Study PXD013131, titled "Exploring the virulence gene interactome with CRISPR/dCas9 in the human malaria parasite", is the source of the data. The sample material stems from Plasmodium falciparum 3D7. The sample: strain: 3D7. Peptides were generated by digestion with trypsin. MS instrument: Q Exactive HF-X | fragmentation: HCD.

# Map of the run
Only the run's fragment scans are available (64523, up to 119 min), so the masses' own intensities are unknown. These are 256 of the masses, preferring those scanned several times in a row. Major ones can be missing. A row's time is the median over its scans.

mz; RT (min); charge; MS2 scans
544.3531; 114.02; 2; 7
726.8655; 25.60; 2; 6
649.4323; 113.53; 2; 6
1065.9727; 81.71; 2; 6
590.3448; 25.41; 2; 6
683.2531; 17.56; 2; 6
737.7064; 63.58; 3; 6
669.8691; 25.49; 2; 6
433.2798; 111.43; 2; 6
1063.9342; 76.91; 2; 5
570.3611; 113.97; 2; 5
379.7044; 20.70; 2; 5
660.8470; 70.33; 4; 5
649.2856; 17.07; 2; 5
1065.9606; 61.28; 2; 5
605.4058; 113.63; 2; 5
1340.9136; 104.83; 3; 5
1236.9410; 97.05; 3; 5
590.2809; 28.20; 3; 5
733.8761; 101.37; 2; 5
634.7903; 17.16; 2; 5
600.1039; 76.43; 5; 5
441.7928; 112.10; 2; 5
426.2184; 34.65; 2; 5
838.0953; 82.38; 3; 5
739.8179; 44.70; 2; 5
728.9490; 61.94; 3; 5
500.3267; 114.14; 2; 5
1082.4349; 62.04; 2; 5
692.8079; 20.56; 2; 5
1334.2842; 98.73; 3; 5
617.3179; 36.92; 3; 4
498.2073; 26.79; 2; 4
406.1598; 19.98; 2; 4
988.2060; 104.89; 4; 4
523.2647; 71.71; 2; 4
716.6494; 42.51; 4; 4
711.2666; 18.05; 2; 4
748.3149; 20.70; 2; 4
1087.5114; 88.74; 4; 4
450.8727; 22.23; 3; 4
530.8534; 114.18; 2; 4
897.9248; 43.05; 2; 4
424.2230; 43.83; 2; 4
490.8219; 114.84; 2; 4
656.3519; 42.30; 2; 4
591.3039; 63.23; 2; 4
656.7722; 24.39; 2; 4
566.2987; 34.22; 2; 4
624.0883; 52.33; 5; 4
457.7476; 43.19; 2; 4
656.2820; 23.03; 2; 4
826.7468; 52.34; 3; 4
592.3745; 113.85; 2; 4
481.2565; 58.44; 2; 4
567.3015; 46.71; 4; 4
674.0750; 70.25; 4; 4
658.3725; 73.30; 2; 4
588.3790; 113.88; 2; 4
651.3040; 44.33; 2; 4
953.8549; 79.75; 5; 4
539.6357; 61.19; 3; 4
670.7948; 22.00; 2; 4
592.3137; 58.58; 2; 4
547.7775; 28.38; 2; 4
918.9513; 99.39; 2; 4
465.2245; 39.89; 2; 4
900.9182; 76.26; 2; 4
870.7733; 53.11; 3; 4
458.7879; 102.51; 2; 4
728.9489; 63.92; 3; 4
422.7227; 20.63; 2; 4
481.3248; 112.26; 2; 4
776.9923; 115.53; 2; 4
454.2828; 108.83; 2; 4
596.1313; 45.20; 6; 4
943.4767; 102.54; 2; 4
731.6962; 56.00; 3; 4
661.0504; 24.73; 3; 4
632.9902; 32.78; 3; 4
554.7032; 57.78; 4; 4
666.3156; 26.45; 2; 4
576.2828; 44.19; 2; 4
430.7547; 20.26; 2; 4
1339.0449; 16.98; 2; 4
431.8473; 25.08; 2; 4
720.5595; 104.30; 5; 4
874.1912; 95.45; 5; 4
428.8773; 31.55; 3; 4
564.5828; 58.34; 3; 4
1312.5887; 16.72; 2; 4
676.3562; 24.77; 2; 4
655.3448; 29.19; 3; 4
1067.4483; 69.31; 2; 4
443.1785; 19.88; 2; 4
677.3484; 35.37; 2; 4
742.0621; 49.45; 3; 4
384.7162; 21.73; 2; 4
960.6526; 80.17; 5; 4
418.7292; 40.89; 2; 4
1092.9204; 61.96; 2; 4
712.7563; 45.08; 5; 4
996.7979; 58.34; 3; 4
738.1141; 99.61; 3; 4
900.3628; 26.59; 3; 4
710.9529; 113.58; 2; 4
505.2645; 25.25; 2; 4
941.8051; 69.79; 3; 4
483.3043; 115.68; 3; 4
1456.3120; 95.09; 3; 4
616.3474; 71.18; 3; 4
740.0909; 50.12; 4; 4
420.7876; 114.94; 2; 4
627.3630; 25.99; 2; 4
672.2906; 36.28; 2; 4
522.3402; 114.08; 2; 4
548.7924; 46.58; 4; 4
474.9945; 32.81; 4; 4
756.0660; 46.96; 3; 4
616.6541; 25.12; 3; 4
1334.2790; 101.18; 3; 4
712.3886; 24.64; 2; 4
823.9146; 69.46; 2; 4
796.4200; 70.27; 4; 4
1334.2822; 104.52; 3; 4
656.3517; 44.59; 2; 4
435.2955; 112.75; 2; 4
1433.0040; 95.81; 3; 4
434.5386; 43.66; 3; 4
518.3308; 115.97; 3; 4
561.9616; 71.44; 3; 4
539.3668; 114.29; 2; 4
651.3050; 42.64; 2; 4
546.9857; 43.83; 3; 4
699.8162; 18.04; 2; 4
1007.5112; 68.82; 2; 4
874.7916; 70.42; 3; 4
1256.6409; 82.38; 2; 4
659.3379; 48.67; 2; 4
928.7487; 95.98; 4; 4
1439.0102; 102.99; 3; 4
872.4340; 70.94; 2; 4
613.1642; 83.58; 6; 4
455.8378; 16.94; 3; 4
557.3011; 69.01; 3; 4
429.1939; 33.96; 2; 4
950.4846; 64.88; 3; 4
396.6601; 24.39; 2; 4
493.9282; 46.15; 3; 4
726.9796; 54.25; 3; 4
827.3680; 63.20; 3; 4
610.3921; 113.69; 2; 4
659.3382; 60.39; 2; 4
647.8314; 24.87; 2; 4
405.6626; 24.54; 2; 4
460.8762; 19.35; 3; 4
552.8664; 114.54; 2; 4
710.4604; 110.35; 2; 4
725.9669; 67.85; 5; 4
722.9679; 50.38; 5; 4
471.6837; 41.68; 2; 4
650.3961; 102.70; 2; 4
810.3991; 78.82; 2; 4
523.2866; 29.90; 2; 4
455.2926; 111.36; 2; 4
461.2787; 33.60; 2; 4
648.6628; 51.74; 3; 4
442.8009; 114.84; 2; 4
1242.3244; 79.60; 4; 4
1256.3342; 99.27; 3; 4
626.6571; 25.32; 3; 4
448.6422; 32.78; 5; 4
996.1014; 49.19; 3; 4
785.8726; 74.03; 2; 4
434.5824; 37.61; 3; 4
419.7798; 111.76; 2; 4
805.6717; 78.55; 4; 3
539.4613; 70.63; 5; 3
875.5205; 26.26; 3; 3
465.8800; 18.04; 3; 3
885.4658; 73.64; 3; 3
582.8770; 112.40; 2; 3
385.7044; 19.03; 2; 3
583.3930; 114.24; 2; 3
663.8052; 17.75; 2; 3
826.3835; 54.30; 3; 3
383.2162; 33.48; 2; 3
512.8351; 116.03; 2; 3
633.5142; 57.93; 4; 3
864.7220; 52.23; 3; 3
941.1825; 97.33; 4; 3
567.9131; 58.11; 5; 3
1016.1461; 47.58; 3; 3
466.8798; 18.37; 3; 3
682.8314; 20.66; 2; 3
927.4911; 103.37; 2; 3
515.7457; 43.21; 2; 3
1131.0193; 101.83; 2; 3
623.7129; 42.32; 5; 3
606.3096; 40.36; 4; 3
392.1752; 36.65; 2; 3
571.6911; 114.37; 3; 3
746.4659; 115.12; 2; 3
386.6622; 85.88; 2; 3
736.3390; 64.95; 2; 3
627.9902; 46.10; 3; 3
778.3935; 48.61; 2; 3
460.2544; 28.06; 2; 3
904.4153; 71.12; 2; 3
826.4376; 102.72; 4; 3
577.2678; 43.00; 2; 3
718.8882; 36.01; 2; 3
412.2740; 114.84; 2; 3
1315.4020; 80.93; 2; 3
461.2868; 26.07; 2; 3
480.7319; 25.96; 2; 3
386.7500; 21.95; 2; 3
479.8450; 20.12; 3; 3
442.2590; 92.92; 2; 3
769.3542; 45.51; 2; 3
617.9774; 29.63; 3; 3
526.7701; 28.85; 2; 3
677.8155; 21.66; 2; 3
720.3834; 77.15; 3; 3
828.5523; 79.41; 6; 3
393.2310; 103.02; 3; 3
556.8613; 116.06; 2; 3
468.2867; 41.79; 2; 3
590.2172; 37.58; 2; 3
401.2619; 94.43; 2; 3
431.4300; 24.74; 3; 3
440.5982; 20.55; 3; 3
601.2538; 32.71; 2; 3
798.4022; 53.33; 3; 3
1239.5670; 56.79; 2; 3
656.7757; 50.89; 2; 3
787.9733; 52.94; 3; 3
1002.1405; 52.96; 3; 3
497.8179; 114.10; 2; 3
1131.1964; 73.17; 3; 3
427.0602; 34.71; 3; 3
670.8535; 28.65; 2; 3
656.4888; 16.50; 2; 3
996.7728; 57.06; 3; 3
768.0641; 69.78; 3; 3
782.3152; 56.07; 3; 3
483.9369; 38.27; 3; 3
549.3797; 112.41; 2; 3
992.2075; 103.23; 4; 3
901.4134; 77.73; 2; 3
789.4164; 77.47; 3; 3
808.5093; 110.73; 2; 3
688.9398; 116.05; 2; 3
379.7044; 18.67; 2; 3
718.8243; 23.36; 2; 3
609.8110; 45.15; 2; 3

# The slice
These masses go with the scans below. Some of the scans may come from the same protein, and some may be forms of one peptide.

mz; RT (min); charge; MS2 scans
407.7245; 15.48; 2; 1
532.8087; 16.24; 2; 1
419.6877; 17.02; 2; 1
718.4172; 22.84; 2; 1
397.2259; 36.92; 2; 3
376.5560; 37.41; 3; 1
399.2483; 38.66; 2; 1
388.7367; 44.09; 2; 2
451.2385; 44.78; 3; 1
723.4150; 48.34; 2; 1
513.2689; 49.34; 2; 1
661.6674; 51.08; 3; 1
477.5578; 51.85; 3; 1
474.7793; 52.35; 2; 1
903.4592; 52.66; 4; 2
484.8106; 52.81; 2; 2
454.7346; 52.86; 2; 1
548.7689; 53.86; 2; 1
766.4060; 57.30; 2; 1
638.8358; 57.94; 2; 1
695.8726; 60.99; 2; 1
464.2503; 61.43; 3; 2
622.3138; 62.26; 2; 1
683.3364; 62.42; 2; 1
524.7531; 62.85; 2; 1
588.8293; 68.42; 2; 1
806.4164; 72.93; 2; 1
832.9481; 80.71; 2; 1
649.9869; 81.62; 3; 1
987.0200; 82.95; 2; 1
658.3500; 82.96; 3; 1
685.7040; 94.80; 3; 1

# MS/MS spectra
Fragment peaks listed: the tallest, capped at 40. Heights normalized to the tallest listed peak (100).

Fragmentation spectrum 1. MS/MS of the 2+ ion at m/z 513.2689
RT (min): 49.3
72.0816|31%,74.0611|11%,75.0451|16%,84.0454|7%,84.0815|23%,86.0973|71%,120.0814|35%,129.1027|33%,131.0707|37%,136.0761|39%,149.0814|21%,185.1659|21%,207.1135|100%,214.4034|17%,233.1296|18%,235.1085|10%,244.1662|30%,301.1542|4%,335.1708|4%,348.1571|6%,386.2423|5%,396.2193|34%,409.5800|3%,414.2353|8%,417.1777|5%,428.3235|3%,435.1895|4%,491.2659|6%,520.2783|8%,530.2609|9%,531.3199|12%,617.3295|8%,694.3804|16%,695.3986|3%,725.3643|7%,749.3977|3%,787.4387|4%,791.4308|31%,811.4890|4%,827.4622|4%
What each peak is:
  244.17 y2 +PK
  531.32 y5 +SSL
  694.38 y6 +Y
  791.43 y7 +P
  396.22 y7(2+)
  235.11 b2 +SF
  129.10 y1-18
  207.11 a2
  348.16 internal-PYS
  435.19 internal-PYSS
  84.08 Imm-K-17
  86.10 Imm-L/I
  120.08 Imm-F
  136.08 Imm-Y
Peptide call: SFPYSSLPK [high]
From: RNA-binding protein, putative (PF3D7_0605100, C6KSP9)

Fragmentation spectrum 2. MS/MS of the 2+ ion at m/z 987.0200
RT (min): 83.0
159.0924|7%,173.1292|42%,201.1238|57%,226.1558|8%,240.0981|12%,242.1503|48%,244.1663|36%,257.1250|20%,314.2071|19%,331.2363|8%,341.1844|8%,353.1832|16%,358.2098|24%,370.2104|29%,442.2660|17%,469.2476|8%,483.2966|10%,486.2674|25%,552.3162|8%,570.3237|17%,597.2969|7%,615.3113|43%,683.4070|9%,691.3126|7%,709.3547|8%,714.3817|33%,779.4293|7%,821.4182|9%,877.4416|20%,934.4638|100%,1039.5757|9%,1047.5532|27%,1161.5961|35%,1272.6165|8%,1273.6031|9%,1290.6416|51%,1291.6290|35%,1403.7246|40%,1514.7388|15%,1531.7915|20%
What each peak is:
  244.17 y2 +PK
  358.21 y3 +N
  486.27 y4 +Q
  615.31 y5 +E
  714.38 y6 +V
  877.44 y7 +Y
  934.46 y8 +G
  1047.55 y9 +L
  1161.60 y10 +N
  1290.64 y11 +E
  1403.72 y12 +L
  1531.79 y13 +Q
  201.12 b2 +SI
  314.21 b3 +L
  442.27 b4 +Q
  570.32 b5 +Q
  683.41 b6 +L
  1039.58 b9 +ENL
  226.16 y2-18
  341.18 y3-17
  469.25 y4-17
  597.30 y5-18
  1272.62 y11-18
  1273.60 y11-17
  1514.74 y13-17
  821.42 y14-18(2+)
  552.32 b5-18
  173.13 a2
  242.15 internal-LQ
  257.13 internal-QQ
  370.21 internal-LQQ
  483.30 internal-ILQQ
Peptide call: SILQQLENLGYVEQNPK [high]
From: 40S ribosomal protein S19 (PF3D7_0422400, Q8IFP2)

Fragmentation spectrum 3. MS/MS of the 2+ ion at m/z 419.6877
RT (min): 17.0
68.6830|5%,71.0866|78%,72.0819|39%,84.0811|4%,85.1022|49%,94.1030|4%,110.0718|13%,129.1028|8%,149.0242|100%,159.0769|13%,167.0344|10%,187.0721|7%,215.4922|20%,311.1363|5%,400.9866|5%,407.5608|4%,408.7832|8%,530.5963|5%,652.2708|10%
What each peak is: nothing assigned
Peptide call: unidentified

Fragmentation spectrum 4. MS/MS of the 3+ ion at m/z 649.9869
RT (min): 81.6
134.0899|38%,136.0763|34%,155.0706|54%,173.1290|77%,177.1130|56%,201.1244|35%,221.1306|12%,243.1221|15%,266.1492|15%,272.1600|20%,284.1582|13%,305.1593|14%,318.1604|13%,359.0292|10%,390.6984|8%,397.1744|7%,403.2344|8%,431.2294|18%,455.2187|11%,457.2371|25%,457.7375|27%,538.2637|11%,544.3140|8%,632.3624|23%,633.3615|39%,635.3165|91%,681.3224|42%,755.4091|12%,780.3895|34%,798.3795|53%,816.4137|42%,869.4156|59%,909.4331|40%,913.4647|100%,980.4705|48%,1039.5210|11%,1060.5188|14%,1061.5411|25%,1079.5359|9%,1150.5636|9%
What each peak is:
  538.26 y4
  635.32 y5 +P
  318.16 y5(2+)
  798.38 y6 +Y
  869.42 y7 +A
  1039.52 y9 +AV
  681.32 b6
  780.39 b7 +V
  390.70 b7(2+)
  909.43 b8 +E
  455.22 b8(2+)
  980.47 b9 +A
  1079.54 b10 +V
  173.13 internal-SL-28
  201.12 internal-SL
  431.23 internal-VAYP
  136.08 Imm-Y
Peptide call: HSLIDDVEAVAYPSFER [high]
From: Protein DJ-1 (PF3D7_0627500, C6KTB1)

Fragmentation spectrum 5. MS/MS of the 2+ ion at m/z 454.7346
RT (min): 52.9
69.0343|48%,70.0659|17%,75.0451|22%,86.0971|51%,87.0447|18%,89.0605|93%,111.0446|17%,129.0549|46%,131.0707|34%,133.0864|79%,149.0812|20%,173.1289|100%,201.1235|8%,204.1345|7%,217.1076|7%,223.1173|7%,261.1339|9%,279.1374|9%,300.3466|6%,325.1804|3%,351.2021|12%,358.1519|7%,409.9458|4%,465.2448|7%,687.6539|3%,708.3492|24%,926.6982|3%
What each peak is:
  204.13 y2 +GK
  351.20 y3 +F
  465.24 y4 +N
  708.35 y6 +GW
  201.12 b2 +SI
  173.13 a2
  358.15 internal-GWN
  86.10 Imm-L/I
Peptide call: SIGWNFGK [high]
From: Glutathione peroxidase (PF3D7_1212000, Q8I5T2)

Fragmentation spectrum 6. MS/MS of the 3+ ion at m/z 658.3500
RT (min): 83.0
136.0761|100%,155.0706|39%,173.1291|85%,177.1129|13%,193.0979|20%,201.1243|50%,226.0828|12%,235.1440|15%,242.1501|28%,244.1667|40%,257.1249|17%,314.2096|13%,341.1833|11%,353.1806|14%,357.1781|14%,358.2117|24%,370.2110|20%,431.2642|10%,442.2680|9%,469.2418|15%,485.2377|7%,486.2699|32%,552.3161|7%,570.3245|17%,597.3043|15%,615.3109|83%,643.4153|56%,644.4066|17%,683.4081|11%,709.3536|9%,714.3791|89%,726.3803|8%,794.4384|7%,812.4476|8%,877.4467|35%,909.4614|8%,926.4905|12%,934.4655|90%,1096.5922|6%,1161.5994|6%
Same neutral mass as scan 2, in a different charge state and at about the same time. The peaks in common include that scan's y2, y3, y4, y5, y6, y7, y8 and y10.
What each peak is:
  244.17 y2 +PK
  358.21 y3 +N
  486.27 y4 +Q
  615.31 y5 +E
  714.38 y6 +V
  877.45 y7 +Y
  934.47 y8 +G
  1161.60 y10 +NL
  201.12 b2 +SI
  314.21 b3 +L
  442.27 b4 +Q
  570.32 b5 +Q
  683.41 b6 +L
  812.45 b7 +E
  926.49 b8 +N
  1096.59 b10 +LG
  341.18 y3-17
  469.24 y4-17
  597.30 y5-18
  552.32 b5-18
  794.44 b7-18
  909.46 b8-17
  173.13 a2
  242.15 internal-LQ
  257.12 internal-QQ
  357.18 internal-LEN
  370.21 internal-LQQ
  485.24 internal-QLEN
  136.08 Imm-Y
Peptide call: SILQQLENLGYVEQNPK [high]
From: 40S ribosomal protein S19 (PF3D7_0422400, Q8IFP2)

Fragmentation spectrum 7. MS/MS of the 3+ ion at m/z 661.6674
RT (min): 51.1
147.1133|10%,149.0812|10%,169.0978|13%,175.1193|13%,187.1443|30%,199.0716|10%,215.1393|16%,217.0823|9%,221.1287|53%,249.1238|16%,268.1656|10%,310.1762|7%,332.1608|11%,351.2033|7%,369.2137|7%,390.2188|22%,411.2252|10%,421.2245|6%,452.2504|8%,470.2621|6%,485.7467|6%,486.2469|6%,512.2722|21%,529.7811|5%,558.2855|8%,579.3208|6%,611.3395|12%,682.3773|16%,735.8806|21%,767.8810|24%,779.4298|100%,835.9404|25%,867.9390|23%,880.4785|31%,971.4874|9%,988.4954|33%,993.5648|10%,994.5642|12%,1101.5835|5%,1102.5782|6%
What each peak is:
  147.11 y1 +K
  310.18 y2 +Y
  411.23 y3 +T
  512.27 y4 +T
  611.34 y5 +V
  994.56 y8 +LNR
Peptide call: MFM[Oxidation]FSTNILNRVTTYK isolated at M+1 [low]; else M[Oxidation]FMFSTNILNRVTTYK isolated at M+1 [very low]
From: Uncharacterized protein (PF3D7_0719400, Q8IBQ8), if the peptide is right

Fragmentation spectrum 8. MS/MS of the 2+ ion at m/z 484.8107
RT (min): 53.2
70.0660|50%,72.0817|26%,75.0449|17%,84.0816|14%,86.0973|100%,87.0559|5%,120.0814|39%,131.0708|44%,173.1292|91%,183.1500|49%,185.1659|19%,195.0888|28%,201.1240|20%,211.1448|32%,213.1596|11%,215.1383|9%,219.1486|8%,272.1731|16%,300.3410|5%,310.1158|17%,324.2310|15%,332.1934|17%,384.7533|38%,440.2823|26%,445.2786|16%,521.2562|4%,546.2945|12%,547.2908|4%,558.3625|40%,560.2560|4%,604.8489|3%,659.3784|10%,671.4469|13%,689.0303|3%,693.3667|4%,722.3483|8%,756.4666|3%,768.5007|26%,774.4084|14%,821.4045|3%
What each peak is:
  332.19 y3 +GQK
  445.28 y4 +I
  558.36 y5 +I
  671.45 y6 +I
  768.50 y7 +P
  384.75 y7(2+)
  201.12 b2 +SI
  173.13 a2
  183.15 internal-IP-28
  211.14 internal-IP
  324.23 internal-IPI
  70.07 Imm-P
  84.08 Imm-K-17
  86.10 Imm-L/I
Peptide call: SIPIIIGQK [high]
From: RNA-binding protein, putative (PF3D7_0605100, C6KSP9)

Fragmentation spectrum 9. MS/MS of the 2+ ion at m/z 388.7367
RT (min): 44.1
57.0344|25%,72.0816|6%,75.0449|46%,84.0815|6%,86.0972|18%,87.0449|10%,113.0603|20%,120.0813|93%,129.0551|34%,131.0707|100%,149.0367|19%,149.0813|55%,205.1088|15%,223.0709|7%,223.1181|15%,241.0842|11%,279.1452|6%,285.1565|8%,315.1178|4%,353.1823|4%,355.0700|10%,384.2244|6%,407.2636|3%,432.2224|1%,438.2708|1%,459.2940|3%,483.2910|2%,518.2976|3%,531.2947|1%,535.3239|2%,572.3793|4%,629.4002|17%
What each peak is:
  459.29 y4
  572.38 y5 +L
  629.40 y6 +G
  432.22 b4
  531.29 b5 +V
  285.16 internal-GLN
  384.22 internal-GLNV
  72.08 Imm-V
  84.08 Imm-K-17
  86.10 Imm-L/I
  120.08 Imm-F
Peptide call: FGLNVVK [high]
From: SAP domain-containing protein, putative (PF3D7_0912500, C0H535)

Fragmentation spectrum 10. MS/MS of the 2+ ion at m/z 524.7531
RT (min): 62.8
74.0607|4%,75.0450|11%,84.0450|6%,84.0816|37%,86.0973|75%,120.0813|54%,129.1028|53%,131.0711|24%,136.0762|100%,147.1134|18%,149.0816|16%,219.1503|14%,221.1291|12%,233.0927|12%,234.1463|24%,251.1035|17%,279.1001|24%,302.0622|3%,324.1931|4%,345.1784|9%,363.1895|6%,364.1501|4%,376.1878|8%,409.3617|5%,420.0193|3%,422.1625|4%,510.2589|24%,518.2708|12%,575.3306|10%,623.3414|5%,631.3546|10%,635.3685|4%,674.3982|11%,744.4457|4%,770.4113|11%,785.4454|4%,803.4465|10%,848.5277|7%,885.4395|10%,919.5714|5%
What each peak is:
  147.11 y1 +K
  234.15 y2 +S
  363.19 y3 +E
  510.26 y4 +F
  623.34 y5 +I
  770.41 y6 +F
  885.44 y7 +D
  279.10 b2 +YD
  129.10 y1-18
  345.18 y3-18
  251.10 a2
  364.15 internal-FES
  84.05 Imm-E-18
  84.08 Imm-K-17
  86.10 Imm-L/I
  120.08 Imm-F
  136.08 Imm-Y
Peptide call: YDFIFESK [high]
From: Oxidoreductase, short-chain dehydrogenase family, putative (PF3D7_0626100, C6KT97)
Further peaks fit a co-eluting peptide: VFEVGPVFR [z=2] - b3 376.19, y5 575.33, y6 674.40, y7 803.45

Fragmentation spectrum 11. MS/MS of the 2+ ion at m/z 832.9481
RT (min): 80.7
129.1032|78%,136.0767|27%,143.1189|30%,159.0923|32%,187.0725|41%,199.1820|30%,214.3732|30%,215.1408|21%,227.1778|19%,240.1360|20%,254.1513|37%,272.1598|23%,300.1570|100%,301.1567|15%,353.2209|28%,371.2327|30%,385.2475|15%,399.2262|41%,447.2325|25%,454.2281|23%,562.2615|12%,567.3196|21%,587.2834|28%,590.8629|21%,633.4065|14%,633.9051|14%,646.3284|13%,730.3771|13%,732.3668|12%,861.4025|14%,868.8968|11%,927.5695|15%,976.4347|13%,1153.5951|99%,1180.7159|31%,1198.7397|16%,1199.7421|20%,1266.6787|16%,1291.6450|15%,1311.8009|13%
What each peak is:
  587.28 y4
  1153.60 y9
  1266.68 y10 +I
  187.07 b2 +EG
  300.16 b3 +L
  399.23 b4 +V
  129.10 y1-18
  272.16 a3
  371.23 a4
  567.32 internal-PLNEI
  730.38 internal-PLNEIY
  136.08 Imm-Y
Peptide call: EGLVIPLNEIYYNK [fairly high]
From: RNA-binding protein, putative (PF3D7_0605100, C6KSP9)

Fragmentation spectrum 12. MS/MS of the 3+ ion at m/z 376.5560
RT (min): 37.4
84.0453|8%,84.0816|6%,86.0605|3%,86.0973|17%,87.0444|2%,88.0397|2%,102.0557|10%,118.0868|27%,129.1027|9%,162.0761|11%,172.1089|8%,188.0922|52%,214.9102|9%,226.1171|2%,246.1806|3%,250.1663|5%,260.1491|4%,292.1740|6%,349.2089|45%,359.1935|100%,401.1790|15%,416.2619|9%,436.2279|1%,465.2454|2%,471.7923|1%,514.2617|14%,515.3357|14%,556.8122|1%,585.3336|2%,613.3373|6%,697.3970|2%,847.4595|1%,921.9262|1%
What each peak is:
  416.26 y3 +QIR
  515.34 y4 +V
  401.18 b3 +RED
  514.26 b4 +L
  613.34 b5 +V
  585.33 a5
  84.05 Imm-E-18
  86.10 Imm-L/I
  88.04 Imm-D
  102.06 Imm-E
Peptide call: REDLVVQIR [high]
From: Importin subunit alpha (PF3D7_0812400, Q8IAW0)

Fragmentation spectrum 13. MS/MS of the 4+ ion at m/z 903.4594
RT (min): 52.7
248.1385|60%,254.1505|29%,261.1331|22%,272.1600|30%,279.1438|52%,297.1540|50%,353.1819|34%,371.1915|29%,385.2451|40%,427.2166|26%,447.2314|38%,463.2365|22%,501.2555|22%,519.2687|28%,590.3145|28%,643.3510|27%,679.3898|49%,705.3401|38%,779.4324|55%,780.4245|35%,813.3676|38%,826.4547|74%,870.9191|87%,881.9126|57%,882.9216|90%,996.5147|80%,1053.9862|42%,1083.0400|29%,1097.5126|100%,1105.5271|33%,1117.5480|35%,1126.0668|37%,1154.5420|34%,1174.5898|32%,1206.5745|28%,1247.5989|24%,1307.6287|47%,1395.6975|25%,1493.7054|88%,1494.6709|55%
What each peak is: nothing assigned
Peptide call: no reliable match

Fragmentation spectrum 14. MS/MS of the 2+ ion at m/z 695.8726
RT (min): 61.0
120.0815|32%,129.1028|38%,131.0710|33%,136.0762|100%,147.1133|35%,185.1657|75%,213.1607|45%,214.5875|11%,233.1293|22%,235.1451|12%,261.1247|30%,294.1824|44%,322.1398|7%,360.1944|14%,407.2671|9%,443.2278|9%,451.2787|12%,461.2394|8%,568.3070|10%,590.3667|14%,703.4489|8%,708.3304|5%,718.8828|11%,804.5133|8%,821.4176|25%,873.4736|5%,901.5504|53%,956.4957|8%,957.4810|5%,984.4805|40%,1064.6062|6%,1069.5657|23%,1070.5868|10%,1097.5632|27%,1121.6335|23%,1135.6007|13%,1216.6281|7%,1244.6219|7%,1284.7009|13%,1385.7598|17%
What each peak is:
  147.11 y1 +K
  294.18 y2 +F
  407.27 y3 +I
  708.33 b6
  821.42 b7 +L
  984.48 b8 +Y
  1097.56 b9 +I
  1244.62 b10 +F
  129.10 y1-18
  1216.63 y10-18
  1069.57 a9
  322.14 internal-SFS
  120.08 Imm-F
  136.08 Imm-Y
Peptide call: RTESFSLYIFK [high]
From: Histone H2B (PF3D7_0714000, Q8IBV7)
Further peaks fit a co-eluting peptide: IVEPYVTYGYPTLSTVRK [z=3] - b2 213.16, y5 590.37, y6 703.45, y8 901.55, y9 1064.61, y10 1121.63, y11 1284.70

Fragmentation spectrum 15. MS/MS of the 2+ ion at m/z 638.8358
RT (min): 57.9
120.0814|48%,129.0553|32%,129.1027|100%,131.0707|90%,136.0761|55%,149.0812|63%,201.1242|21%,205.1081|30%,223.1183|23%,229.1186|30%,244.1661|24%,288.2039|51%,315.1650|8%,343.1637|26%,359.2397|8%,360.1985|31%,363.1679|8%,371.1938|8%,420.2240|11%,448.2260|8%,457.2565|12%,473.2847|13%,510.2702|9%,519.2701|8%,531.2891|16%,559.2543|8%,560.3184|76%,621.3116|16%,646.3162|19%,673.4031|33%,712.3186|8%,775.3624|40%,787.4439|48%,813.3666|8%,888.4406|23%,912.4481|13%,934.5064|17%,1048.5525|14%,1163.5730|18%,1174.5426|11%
What each peak is:
  360.20 y3 +GQR
  473.28 y4 +I
  560.32 y5 +S
  673.40 y6 +I
  787.44 y7 +N
  934.51 y8 +F
  1048.55 y9 +N
  1163.57 y10 +D
  229.12 b2 +ID
  343.16 b3 +N
  201.12 a2
  315.17 a3
  120.08 Imm-F
Peptide call: IDNFNISIGQR [high]
From: Protein GCN20 (PF3D7_1121700, Q8IIE9)

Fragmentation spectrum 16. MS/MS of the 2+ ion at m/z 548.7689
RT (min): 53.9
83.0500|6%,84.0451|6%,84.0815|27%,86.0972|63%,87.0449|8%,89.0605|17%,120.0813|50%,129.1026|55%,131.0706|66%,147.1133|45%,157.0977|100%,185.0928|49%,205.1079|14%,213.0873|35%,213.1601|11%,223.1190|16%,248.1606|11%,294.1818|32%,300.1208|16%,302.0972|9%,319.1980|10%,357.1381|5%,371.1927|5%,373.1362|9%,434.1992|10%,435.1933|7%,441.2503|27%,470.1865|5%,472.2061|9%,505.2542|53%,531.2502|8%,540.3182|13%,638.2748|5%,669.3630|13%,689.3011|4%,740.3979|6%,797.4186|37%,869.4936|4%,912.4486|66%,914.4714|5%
What each peak is:
  147.11 y1 +K
  294.18 y2 +F
  441.25 y3 +F
  540.32 y4 +V
  669.36 y5 +E
  740.40 y6 +A
  797.42 y7 +G
  912.45 y8 +D
  505.25 y9(2+) +P
  185.09 b2 +SP
  300.12 b3 +D
  357.14 b4 +G
  129.10 y1-18
  638.27 b7-18
  157.10 a2
  213.09 internal-PD
  373.14 internal-DGAE
  470.19 internal-PDGAE
  84.05 Imm-E-18
  84.08 Imm-K-17
  120.08 Imm-F
Peptide call: SPDGAEVFFK [high]
From: Small ubiquitin-related modifier (PF3D7_0505800, Q8I444)

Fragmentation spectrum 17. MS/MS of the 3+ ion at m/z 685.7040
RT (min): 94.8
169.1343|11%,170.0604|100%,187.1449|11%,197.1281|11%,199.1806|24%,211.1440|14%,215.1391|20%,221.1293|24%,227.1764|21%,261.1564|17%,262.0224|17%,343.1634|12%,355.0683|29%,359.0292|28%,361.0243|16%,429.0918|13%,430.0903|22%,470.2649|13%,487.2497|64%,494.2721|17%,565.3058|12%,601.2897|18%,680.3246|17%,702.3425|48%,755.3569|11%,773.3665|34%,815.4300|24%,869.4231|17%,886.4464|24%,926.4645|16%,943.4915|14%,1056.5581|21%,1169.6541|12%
What each peak is:
  261.16 y2 +NK
  487.25 y4 +PE
  601.29 y5 +N
  702.34 y6 +T
  815.43 y7 +I
  943.49 y8 +Q
  1056.56 y9 +L
  1169.65 y10 +L
  215.14 b2 +LT
  773.37 b7
  886.45 b8 +I
  343.16 y6-17(2+)
  926.46 y8-17
  197.13 b2-18
  755.36 b7-18
  869.42 b8-17
  187.14 a2
  199.18 internal-IL-28
  227.18 internal-IL
Peptide call: LTESDLNILLQITNPENK [high]
From: Myosin essential light chain ELC (PF3D7_1017500, Q8IJM4)

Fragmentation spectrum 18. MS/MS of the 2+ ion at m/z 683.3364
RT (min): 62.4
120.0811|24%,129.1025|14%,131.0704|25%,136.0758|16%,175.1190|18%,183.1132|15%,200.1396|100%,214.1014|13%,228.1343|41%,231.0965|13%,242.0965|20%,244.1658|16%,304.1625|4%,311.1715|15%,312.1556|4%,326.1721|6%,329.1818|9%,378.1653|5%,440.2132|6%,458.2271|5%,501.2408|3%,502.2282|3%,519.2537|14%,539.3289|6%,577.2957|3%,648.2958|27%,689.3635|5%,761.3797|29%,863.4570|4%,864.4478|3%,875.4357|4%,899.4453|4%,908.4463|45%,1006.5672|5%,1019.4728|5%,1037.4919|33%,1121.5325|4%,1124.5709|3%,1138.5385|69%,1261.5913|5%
What each peak is:
  175.12 y1 +R
  304.16 y2 +E
  519.25 y4 +NT
  648.30 y5 +E
  761.38 y6 +L
  908.45 y7 +F
  1037.49 y8 +E
  1138.54 y9 +T
  228.13 b2 +NL
  329.18 b3 +T
  458.23 b4 +E
  501.24 y4-18
  502.23 y4-17
  1019.47 y8-18
  311.17 b3-18
  312.16 b3-17
  440.21 b4-18
  200.14 a2
  231.10 internal-TE
  378.17 internal-TEF
  120.08 Imm-F
Peptide call: NLTEFLENTER [high]
From: Merozoite surface protein MSA180 (PF3D7_1014100, Q8IJQ4)

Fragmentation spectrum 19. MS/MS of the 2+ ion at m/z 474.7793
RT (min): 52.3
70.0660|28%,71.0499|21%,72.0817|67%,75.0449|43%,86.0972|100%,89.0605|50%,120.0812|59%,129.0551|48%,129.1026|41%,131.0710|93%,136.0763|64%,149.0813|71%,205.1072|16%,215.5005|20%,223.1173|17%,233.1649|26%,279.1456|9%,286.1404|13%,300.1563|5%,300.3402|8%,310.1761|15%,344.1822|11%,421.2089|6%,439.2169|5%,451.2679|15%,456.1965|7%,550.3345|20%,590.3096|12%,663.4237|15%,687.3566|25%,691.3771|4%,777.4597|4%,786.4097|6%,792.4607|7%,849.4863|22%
What each peak is:
  451.27 y3 +YLR
  550.33 y4 +V
  663.42 y5 +L
  792.46 y6 +E
  849.49 y7 +G
  286.14 b3 +VGE
  129.10 a2
  300.16 internal-GEL
  72.08 Imm-V
  86.10 Imm-L/I
  136.08 Imm-Y
Peptide call: VGELVYLR [high]
From: Uncharacterized protein (PF3D7_1237200, Q8I551)

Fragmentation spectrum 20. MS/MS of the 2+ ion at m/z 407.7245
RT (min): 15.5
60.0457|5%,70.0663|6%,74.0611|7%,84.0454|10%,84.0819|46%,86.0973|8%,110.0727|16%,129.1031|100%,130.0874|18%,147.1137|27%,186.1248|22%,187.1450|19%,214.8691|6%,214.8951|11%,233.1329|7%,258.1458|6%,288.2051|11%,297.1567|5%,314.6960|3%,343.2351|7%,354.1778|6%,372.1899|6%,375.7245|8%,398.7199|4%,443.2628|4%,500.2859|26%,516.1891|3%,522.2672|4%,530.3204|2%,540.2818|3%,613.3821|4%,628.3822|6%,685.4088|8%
What each peak is:
  147.11 y1 +K
  443.26 y4 +PAQ
  500.29 y5 +G
  628.38 y6 +K
  314.70 y6(2+)
  685.41 y7 +G
  372.19 b4
  540.28 b6 +PA
  129.10 y1-18
  130.09 y1-17
  258.15 y2-17
  297.16 b3-18
  354.18 b4-18
  522.27 b6-18
  398.72 prec-18(2+)
  60.05 Imm-S
  70.07 Imm-P
  84.05 Imm-Q-17
  84.08 Imm-K-17
Peptide call: [Acetyl]-SGKGPAQK [high]
From: Histone H2B (PF3D7_0714000, Q8IBV7)

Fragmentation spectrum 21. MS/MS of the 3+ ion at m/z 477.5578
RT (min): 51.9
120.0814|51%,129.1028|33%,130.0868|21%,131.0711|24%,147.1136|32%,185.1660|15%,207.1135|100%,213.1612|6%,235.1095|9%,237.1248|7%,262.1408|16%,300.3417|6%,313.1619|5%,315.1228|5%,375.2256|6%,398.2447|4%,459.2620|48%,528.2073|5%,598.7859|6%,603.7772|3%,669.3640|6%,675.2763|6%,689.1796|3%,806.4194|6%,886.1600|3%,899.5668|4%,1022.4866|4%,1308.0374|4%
What each peak is:
  147.11 y1 +K
  262.14 y2 +D
  375.23 y3 +I
  669.36 y5 +FF
  806.42 y6 +H
  598.79 y10(2+)
  235.11 b2 +SF
  129.10 y1-18
  130.09 y1-17
  207.11 a2
  120.08 Imm-F
Peptide call: SFSSDTHFFIDK [high]
From: H/ACA ribonucleoprotein complex subunit (PF3D7_1309500, Q8I700)

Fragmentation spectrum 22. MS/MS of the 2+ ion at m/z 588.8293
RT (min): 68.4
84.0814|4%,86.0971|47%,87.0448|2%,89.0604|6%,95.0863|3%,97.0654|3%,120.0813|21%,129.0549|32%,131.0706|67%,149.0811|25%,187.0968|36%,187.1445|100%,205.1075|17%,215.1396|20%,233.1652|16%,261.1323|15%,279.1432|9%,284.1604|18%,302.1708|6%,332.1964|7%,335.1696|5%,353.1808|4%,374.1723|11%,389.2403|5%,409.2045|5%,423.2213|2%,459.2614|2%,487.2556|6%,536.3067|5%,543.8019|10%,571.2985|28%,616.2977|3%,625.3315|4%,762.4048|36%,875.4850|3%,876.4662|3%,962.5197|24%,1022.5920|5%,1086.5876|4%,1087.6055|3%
What each peak is:
  389.24 y3 +IEK
  536.31 y4 +F
  762.40 y6 +PE
  875.49 y7 +I
  962.52 y8 +S
  215.14 b2 +TI
  302.17 b3 +S
  284.16 b3-18
  187.14 a2
  374.17 internal-PEF
  487.26 internal-IPEF
  616.30 internal-PEFIE
  84.08 Imm-K-17
  86.10 Imm-L/I
  120.08 Imm-F
Peptide call: TISIPEFIEK [high]
From: Lysine--tRNA ligase (PF3D7_1350100, Q8IDJ8)

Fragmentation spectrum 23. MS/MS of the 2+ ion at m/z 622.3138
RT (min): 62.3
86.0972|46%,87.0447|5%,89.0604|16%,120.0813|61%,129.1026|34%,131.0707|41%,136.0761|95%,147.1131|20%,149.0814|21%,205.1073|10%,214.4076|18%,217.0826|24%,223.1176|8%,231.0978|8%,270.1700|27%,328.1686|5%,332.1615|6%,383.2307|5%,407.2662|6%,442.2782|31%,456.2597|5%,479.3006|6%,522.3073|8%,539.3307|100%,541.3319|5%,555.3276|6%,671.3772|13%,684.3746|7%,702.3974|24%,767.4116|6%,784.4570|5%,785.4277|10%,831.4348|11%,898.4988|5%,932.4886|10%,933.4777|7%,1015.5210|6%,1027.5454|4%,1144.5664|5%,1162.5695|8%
What each peak is:
  147.11 y1 +K
  407.27 y3 +FI
  671.38 y5 +TY
  784.46 y6 +L
  898.50 y7 +N
  1027.55 y8 +E
  217.08 b2 +TD
  129.10 y1-18
  86.10 Imm-L/I
  120.08 Imm-F
  136.08 Imm-Y
Peptide call: TDENLTYFIK [high]
From: DnaJ homolog subfamily C member 16 (PF3D7_1108700, Q8IIR6)
Further peaks fit a co-eluting peptide: KPMVVETFTEYPPLGR [z=3] - y4 442.28, y5 539.33, b6 684.37, y6 702.40, b7 785.43, y7 831.43, b8 932.49

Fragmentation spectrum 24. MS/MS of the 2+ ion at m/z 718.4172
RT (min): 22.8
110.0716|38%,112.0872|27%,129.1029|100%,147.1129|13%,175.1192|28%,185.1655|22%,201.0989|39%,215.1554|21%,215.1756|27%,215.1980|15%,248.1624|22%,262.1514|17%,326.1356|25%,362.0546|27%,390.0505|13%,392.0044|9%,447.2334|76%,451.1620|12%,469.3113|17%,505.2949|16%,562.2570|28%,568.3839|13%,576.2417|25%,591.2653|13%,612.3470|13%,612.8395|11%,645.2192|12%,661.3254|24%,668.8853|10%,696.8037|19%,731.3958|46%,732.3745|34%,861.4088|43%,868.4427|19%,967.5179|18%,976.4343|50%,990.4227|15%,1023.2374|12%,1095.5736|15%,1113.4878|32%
What each peak is:
  147.11 y1 +K
  248.16 y2 +T
  505.29 y5 +TGV
  731.40 y7 +PE
  868.44 y8 +H
  967.52 y9 +V
  1095.57 y10 +Q
  612.35 y11(2+) +K
  668.89 y12(2+) +L
  469.31 b4
  568.38 b5 +V
  129.10 y1-18
  185.17 a2
  110.07 Imm-H
Peptide call: VLKQVHPETGVTK [high]
From: Histone H2B (PF3D7_0714000, Q8IBV7)

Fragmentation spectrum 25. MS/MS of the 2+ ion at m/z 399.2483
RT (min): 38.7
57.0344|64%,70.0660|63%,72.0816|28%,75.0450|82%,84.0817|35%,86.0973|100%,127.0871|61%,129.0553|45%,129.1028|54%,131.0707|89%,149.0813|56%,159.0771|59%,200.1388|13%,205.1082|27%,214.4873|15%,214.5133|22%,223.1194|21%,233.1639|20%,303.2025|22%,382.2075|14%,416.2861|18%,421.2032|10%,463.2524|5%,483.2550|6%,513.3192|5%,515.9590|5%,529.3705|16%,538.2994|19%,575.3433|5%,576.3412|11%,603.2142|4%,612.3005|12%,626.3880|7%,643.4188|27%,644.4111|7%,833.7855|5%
What each peak is:
  303.20 y3 +GVK
  416.29 y4 +L
  529.37 y5 +L
  643.42 y6 +N
  382.21 b4
  129.10 y1-18
  626.39 y6-17
  127.09 a2
  70.07 Imm-P
  72.08 Imm-V
  84.08 Imm-K-17
  86.10 Imm-L/I
Peptide call: GPNLLGVK [high]
From: Aconitate hydratase (PF3D7_1342100, Q8IDR8)

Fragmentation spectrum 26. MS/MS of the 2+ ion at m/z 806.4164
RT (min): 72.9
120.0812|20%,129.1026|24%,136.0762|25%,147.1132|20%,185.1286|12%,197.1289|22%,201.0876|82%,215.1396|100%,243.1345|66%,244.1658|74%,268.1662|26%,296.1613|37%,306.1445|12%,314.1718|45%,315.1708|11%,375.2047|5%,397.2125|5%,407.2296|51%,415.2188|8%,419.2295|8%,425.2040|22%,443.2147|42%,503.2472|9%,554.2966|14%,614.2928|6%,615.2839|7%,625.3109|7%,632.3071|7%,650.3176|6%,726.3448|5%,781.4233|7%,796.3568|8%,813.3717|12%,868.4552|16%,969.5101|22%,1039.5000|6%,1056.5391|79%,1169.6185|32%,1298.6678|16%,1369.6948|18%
What each peak is:
  147.11 y1 +K
  244.17 y2 +P
  407.23 y3 +Y
  554.30 y4 +F
  781.42 y6 +NL
  868.46 y7 +S
  969.51 y8 +T
  1056.54 y9 +S
  1169.62 y10 +I
  1298.67 y11 +E
  1369.69 y12 +A
  243.13 b2 +EL
  314.17 b3 +A
  443.21 b4 +E
  129.10 y1-18
  296.16 b3-18
  425.20 b4-18
  215.14 a2
  415.22 a4
  185.13 internal-LA
  201.09 internal-AE
  375.20 internal-NLF
  120.08 Imm-F
  136.08 Imm-Y
Peptide call: ELAEISTSNLFYPK [high]
From: Merozoite surface protein MSA180 (PF3D7_1014100, Q8IJQ4)

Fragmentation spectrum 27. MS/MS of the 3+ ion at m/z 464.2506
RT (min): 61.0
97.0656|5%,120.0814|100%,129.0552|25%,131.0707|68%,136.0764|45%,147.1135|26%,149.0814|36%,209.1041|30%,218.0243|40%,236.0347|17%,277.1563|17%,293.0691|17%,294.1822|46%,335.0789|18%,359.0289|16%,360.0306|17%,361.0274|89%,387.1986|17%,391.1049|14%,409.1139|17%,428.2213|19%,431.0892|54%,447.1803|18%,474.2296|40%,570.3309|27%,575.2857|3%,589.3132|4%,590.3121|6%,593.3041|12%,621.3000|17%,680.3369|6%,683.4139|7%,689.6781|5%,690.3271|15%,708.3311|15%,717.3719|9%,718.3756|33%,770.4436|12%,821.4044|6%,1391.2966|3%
The same neutral mass as scan 14, in a different charge state and at about the same time. The peaks in common include scan 14's b6, b7, y1 and y2.
What each peak is:
  147.11 y1 +K
  294.18 y2 +F
  570.33 y4 +YI
  683.41 y5 +L
  770.44 y6 +S
  387.20 b3 +RTE
  474.23 b4 +S
  621.30 b5 +F
  708.33 b6 +S
  821.40 b7 +L
  277.16 y2-17
  690.33 b6-18
  593.30 a5
  680.34 a6
  120.08 Imm-F
  136.08 Imm-Y
Peptide call: RTESFSLYIFK [high]
From: Histone H2B (PF3D7_0714000, Q8IBV7)

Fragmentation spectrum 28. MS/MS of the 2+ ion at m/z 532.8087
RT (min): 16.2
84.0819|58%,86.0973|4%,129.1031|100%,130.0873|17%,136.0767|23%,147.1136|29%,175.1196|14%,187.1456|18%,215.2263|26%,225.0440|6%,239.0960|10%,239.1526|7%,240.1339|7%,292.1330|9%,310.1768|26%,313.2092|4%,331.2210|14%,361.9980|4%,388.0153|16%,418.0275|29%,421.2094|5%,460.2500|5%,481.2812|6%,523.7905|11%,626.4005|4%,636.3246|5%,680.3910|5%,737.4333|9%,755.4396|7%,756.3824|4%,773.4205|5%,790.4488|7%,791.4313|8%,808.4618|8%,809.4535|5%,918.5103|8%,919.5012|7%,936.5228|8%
What each peak is:
  147.11 y1 +K
  310.18 y2 +Y
  680.39 y5 +LKE
  808.46 y6 +Q
  936.52 y7 +Q
  626.40 b5
  755.44 b6 +E
  918.51 b7 +Y
  129.10 y1-18
  130.09 y1-17
  421.21 y3-18
  790.45 y6-18
  791.43 y6-17
  919.50 y7-17
  460.25 y7-17(2+)
  239.15 b2-18
  240.13 b2-17
  481.28 b4-17
  737.43 b6-18
  84.08 Imm-K-17
  86.10 Imm-L/I
  136.08 Imm-Y
Peptide call: KQQLKEYK [high]
From: 40S ribosomal protein S6 (PF3D7_1342000, Q8IDR9)

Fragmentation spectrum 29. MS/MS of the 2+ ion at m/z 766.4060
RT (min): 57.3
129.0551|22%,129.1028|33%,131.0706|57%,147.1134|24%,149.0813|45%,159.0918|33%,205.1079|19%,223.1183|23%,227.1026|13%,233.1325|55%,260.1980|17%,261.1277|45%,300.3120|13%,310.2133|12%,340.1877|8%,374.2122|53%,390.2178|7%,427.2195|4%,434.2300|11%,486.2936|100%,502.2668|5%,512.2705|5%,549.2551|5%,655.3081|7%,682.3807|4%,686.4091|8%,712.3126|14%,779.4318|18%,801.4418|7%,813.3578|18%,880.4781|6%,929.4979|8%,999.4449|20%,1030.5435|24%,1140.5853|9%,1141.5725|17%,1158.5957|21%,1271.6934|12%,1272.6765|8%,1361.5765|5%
What each peak is:
  147.11 y1 +K
  260.20 y2 +I
  486.29 y4 +PE
  686.41 y6 +SI
  801.44 y7 +D
  929.50 y8 +Q
  1030.54 y9 +T
  1158.60 y10 +Q
  1271.69 y11 +I
  261.13 b2 +M[Oxidation]L
  374.21 b3 +I
  502.27 b4 +Q
  129.10 y1-18
  1140.59 y10-18
  1141.57 y10-17
  310.21 b3-64
  233.13 a2
  227.10 internal-PE
  340.19 internal-IPE
  427.22 internal-SIPE
Peptide call: M[Oxidation]LIQTQDSIPEIK [high]
From: ADP/ATP translocase (PF3D7_1037300, Q8IJ34)

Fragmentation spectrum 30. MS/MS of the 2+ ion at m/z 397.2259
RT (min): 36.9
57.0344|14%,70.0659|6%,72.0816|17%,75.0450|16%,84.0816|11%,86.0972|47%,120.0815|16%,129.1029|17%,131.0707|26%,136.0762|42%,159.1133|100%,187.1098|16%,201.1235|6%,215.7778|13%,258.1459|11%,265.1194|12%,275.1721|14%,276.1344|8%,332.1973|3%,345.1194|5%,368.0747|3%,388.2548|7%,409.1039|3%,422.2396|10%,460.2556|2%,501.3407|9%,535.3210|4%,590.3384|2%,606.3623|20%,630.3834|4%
What each peak is:
  275.17 y3 +GAK
  388.25 y4 +L
  501.34 y5 +I
  630.38 y6 +E
  129.10 y1-18
  201.12 y2-17
  258.15 y3-17
  265.12 a2
  84.08 Imm-K-17
  86.10 Imm-L/I
  136.08 Imm-Y
Peptide call: YEILGAK [high]
From: ATP-dependent zinc metalloprotease FTSH, putative (PF3D7_1119600, Q8IIH1)

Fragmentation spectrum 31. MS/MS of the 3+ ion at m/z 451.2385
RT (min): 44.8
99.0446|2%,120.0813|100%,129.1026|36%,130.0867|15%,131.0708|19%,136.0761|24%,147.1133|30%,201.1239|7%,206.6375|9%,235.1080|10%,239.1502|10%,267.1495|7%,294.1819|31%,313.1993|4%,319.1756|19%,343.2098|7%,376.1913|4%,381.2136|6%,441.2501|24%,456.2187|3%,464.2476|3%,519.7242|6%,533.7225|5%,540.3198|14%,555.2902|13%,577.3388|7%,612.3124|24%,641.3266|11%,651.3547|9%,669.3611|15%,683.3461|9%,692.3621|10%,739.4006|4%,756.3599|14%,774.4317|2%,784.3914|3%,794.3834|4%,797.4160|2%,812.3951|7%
Relative to scan 16, this peptide measures about 255.17 Da heavier. Shared peaks include scan 16's y1, y2, y3, y4, y5 and y7. Shifted by that mass: that scan's b3 to 555.29 (b5 here), b4 to 612.31 (b6 here).
What each peak is:
  147.11 y1 +K
  294.18 y2 +F
  441.25 y3 +F
  540.32 y4 +V
  669.36 y5 +E
  797.42 y7 +GA
  343.21 b3 +VRS
  555.29 b5 +PD
  612.31 b6 +G
  683.35 b7 +A
  812.40 b8 +E
  129.10 y1-18
  130.09 y1-17
  651.35 y5-18
  239.15 b2-17
  794.38 b8-18
  784.39 a8
  456.22 internal-RSPD
  120.08 Imm-F
Peptide call: VRSPDGAEVFFK [high]
From: Small ubiquitin-related modifier (PF3D7_0505800, Q8I444)

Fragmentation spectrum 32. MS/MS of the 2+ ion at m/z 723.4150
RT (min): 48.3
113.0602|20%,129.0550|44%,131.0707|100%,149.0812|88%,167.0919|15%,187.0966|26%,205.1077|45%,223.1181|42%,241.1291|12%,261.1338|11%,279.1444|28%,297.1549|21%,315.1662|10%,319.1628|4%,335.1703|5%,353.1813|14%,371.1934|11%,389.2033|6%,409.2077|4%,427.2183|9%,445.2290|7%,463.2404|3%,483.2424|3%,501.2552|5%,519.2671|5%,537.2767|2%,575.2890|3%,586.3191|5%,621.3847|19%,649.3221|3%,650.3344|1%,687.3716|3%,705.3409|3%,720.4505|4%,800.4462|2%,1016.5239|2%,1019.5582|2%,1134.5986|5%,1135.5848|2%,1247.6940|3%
What each peak is:
  621.38 y5
  720.45 y6 +V
  1019.56 y9 +NNA
  1134.60 y10 +D
  1247.69 y11 +I
Peptide call: VVIDNNAVPHLVR [fairly high]
From: Importin subunit alpha (PF3D7_0812400, Q8IAW0)

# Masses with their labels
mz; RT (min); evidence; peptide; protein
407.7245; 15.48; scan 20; [Acetyl]-SGKGPAQK; Histone H2B (Q8IBV7)
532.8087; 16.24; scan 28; KQQLKEYK; 40S ribosomal protein S6 (Q8IDR9)
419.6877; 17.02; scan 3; not assigned; -
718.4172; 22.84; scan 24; VLKQVHPETGVTK; Histone H2B (Q8IBV7)
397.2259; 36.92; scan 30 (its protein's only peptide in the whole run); YEILGAK; ATP-dependent zinc metalloprotease FTSH, putative (Q8IIH1) (rests on one peptide)
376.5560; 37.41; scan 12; REDLVVQIR; Importin subunit alpha (Q8IAW0)
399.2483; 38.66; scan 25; GPNLLGVK; Aconitate hydratase (Q8IDR8)
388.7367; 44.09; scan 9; FGLNVVK; SAP domain-containing protein, putative (C0H535)
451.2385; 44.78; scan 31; VRSPDGAEVFFK; Small ubiquitin-related modifier (Q8I444)
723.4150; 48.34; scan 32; VVIDNNAVPHLVR; Importin subunit alpha (Q8IAW0)
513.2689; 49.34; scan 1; SFPYSSLPK; RNA-binding protein, putative (C6KSP9)
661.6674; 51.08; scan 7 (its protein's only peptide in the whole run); MFM[Oxidation]FSTNILNRVTTYK isolated at M+1 (only a guess); Uncharacterized protein (Q8IBQ8), if the peptide is right (rests on one peptide)
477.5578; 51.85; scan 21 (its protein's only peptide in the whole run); SFSSDTHFFIDK; H/ACA ribonucleoprotein complex subunit (Q8I700) (rests on one peptide)
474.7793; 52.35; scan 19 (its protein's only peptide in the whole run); VGELVYLR; Uncharacterized protein (Q8I551) (rests on one peptide)
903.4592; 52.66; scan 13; not assigned; -
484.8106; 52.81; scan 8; SIPIIIGQK; RNA-binding protein, putative (C6KSP9)
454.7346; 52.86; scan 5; SIGWNFGK; Glutathione peroxidase (Q8I5T2)
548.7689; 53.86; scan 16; SPDGAEVFFK; Small ubiquitin-related modifier (Q8I444)
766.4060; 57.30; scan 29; M[Oxidation]LIQTQDSIPEIK; ADP/ATP translocase (Q8IJ34)
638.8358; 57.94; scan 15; IDNFNISIGQR; Protein GCN20 (Q8IIE9)
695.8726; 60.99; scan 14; RTESFSLYIFK; Histone H2B (Q8IBV7)
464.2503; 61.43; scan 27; RTESFSLYIFK; Histone H2B (Q8IBV7)
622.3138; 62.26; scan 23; TDENLTYFIK; DnaJ homolog subfamily C member 16 (Q8IIR6)
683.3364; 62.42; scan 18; NLTEFLENTER; Merozoite surface protein MSA180 (Q8IJQ4)
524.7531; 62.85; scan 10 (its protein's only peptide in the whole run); YDFIFESK; Oxidoreductase, short-chain dehydrogenase family, putative (C6KT97) (rests on one peptide)
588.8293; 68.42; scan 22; TISIPEFIEK; Lysine--tRNA ligase (Q8IDJ8)
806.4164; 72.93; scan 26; ELAEISTSNLFYPK; Merozoite surface protein MSA180 (Q8IJQ4)
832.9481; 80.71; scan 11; EGLVIPLNEIYYNK; RNA-binding protein, putative (C6KSP9)
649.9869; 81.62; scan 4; HSLIDDVEAVAYPSFER; Protein DJ-1 (C6KTB1)
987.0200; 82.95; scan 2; SILQQLENLGYVEQNPK; 40S ribosomal protein S19 (Q8IFP2)
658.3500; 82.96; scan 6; SILQQLENLGYVEQNPK; 40S ribosomal protein S19 (Q8IFP2)
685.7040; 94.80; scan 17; LTESDLNILLQITNPENK; Myosin essential light chain ELC (Q8IJM4)

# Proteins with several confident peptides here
- Scans 1, 8 and 11: 3 peptides of RNA-binding protein, putative (PF3D7_0605100, C6KSP9). These scans cover residues 154-162, 540-553 and 661-669 of its 755 residues.
- Scans 12 and 32: 2 peptides of Importin subunit alpha (PF3D7_0812400, Q8IAW0). These scans cover residues 23-31 and 172-184 of its 545 residues.
- Scans 14, 20, 24 and 27: 3 peptides of Histone H2B (PF3D7_0714000, Q8IBV7). These scans cover residues 2-9 and 30-53 of its 123 residues.
- Scans 16 and 31: 2 peptides of Small ubiquitin-related modifier (PF3D7_0505800, Q8I444). These scans cover residues 27-38 of its 100 residues.
- Scans 18 and 26: 2 peptides of Merozoite surface protein MSA180 (PF3D7_1014100, Q8IJQ4). These scans cover residues 1204-1214 and 1239-1252 of its 1455 residues.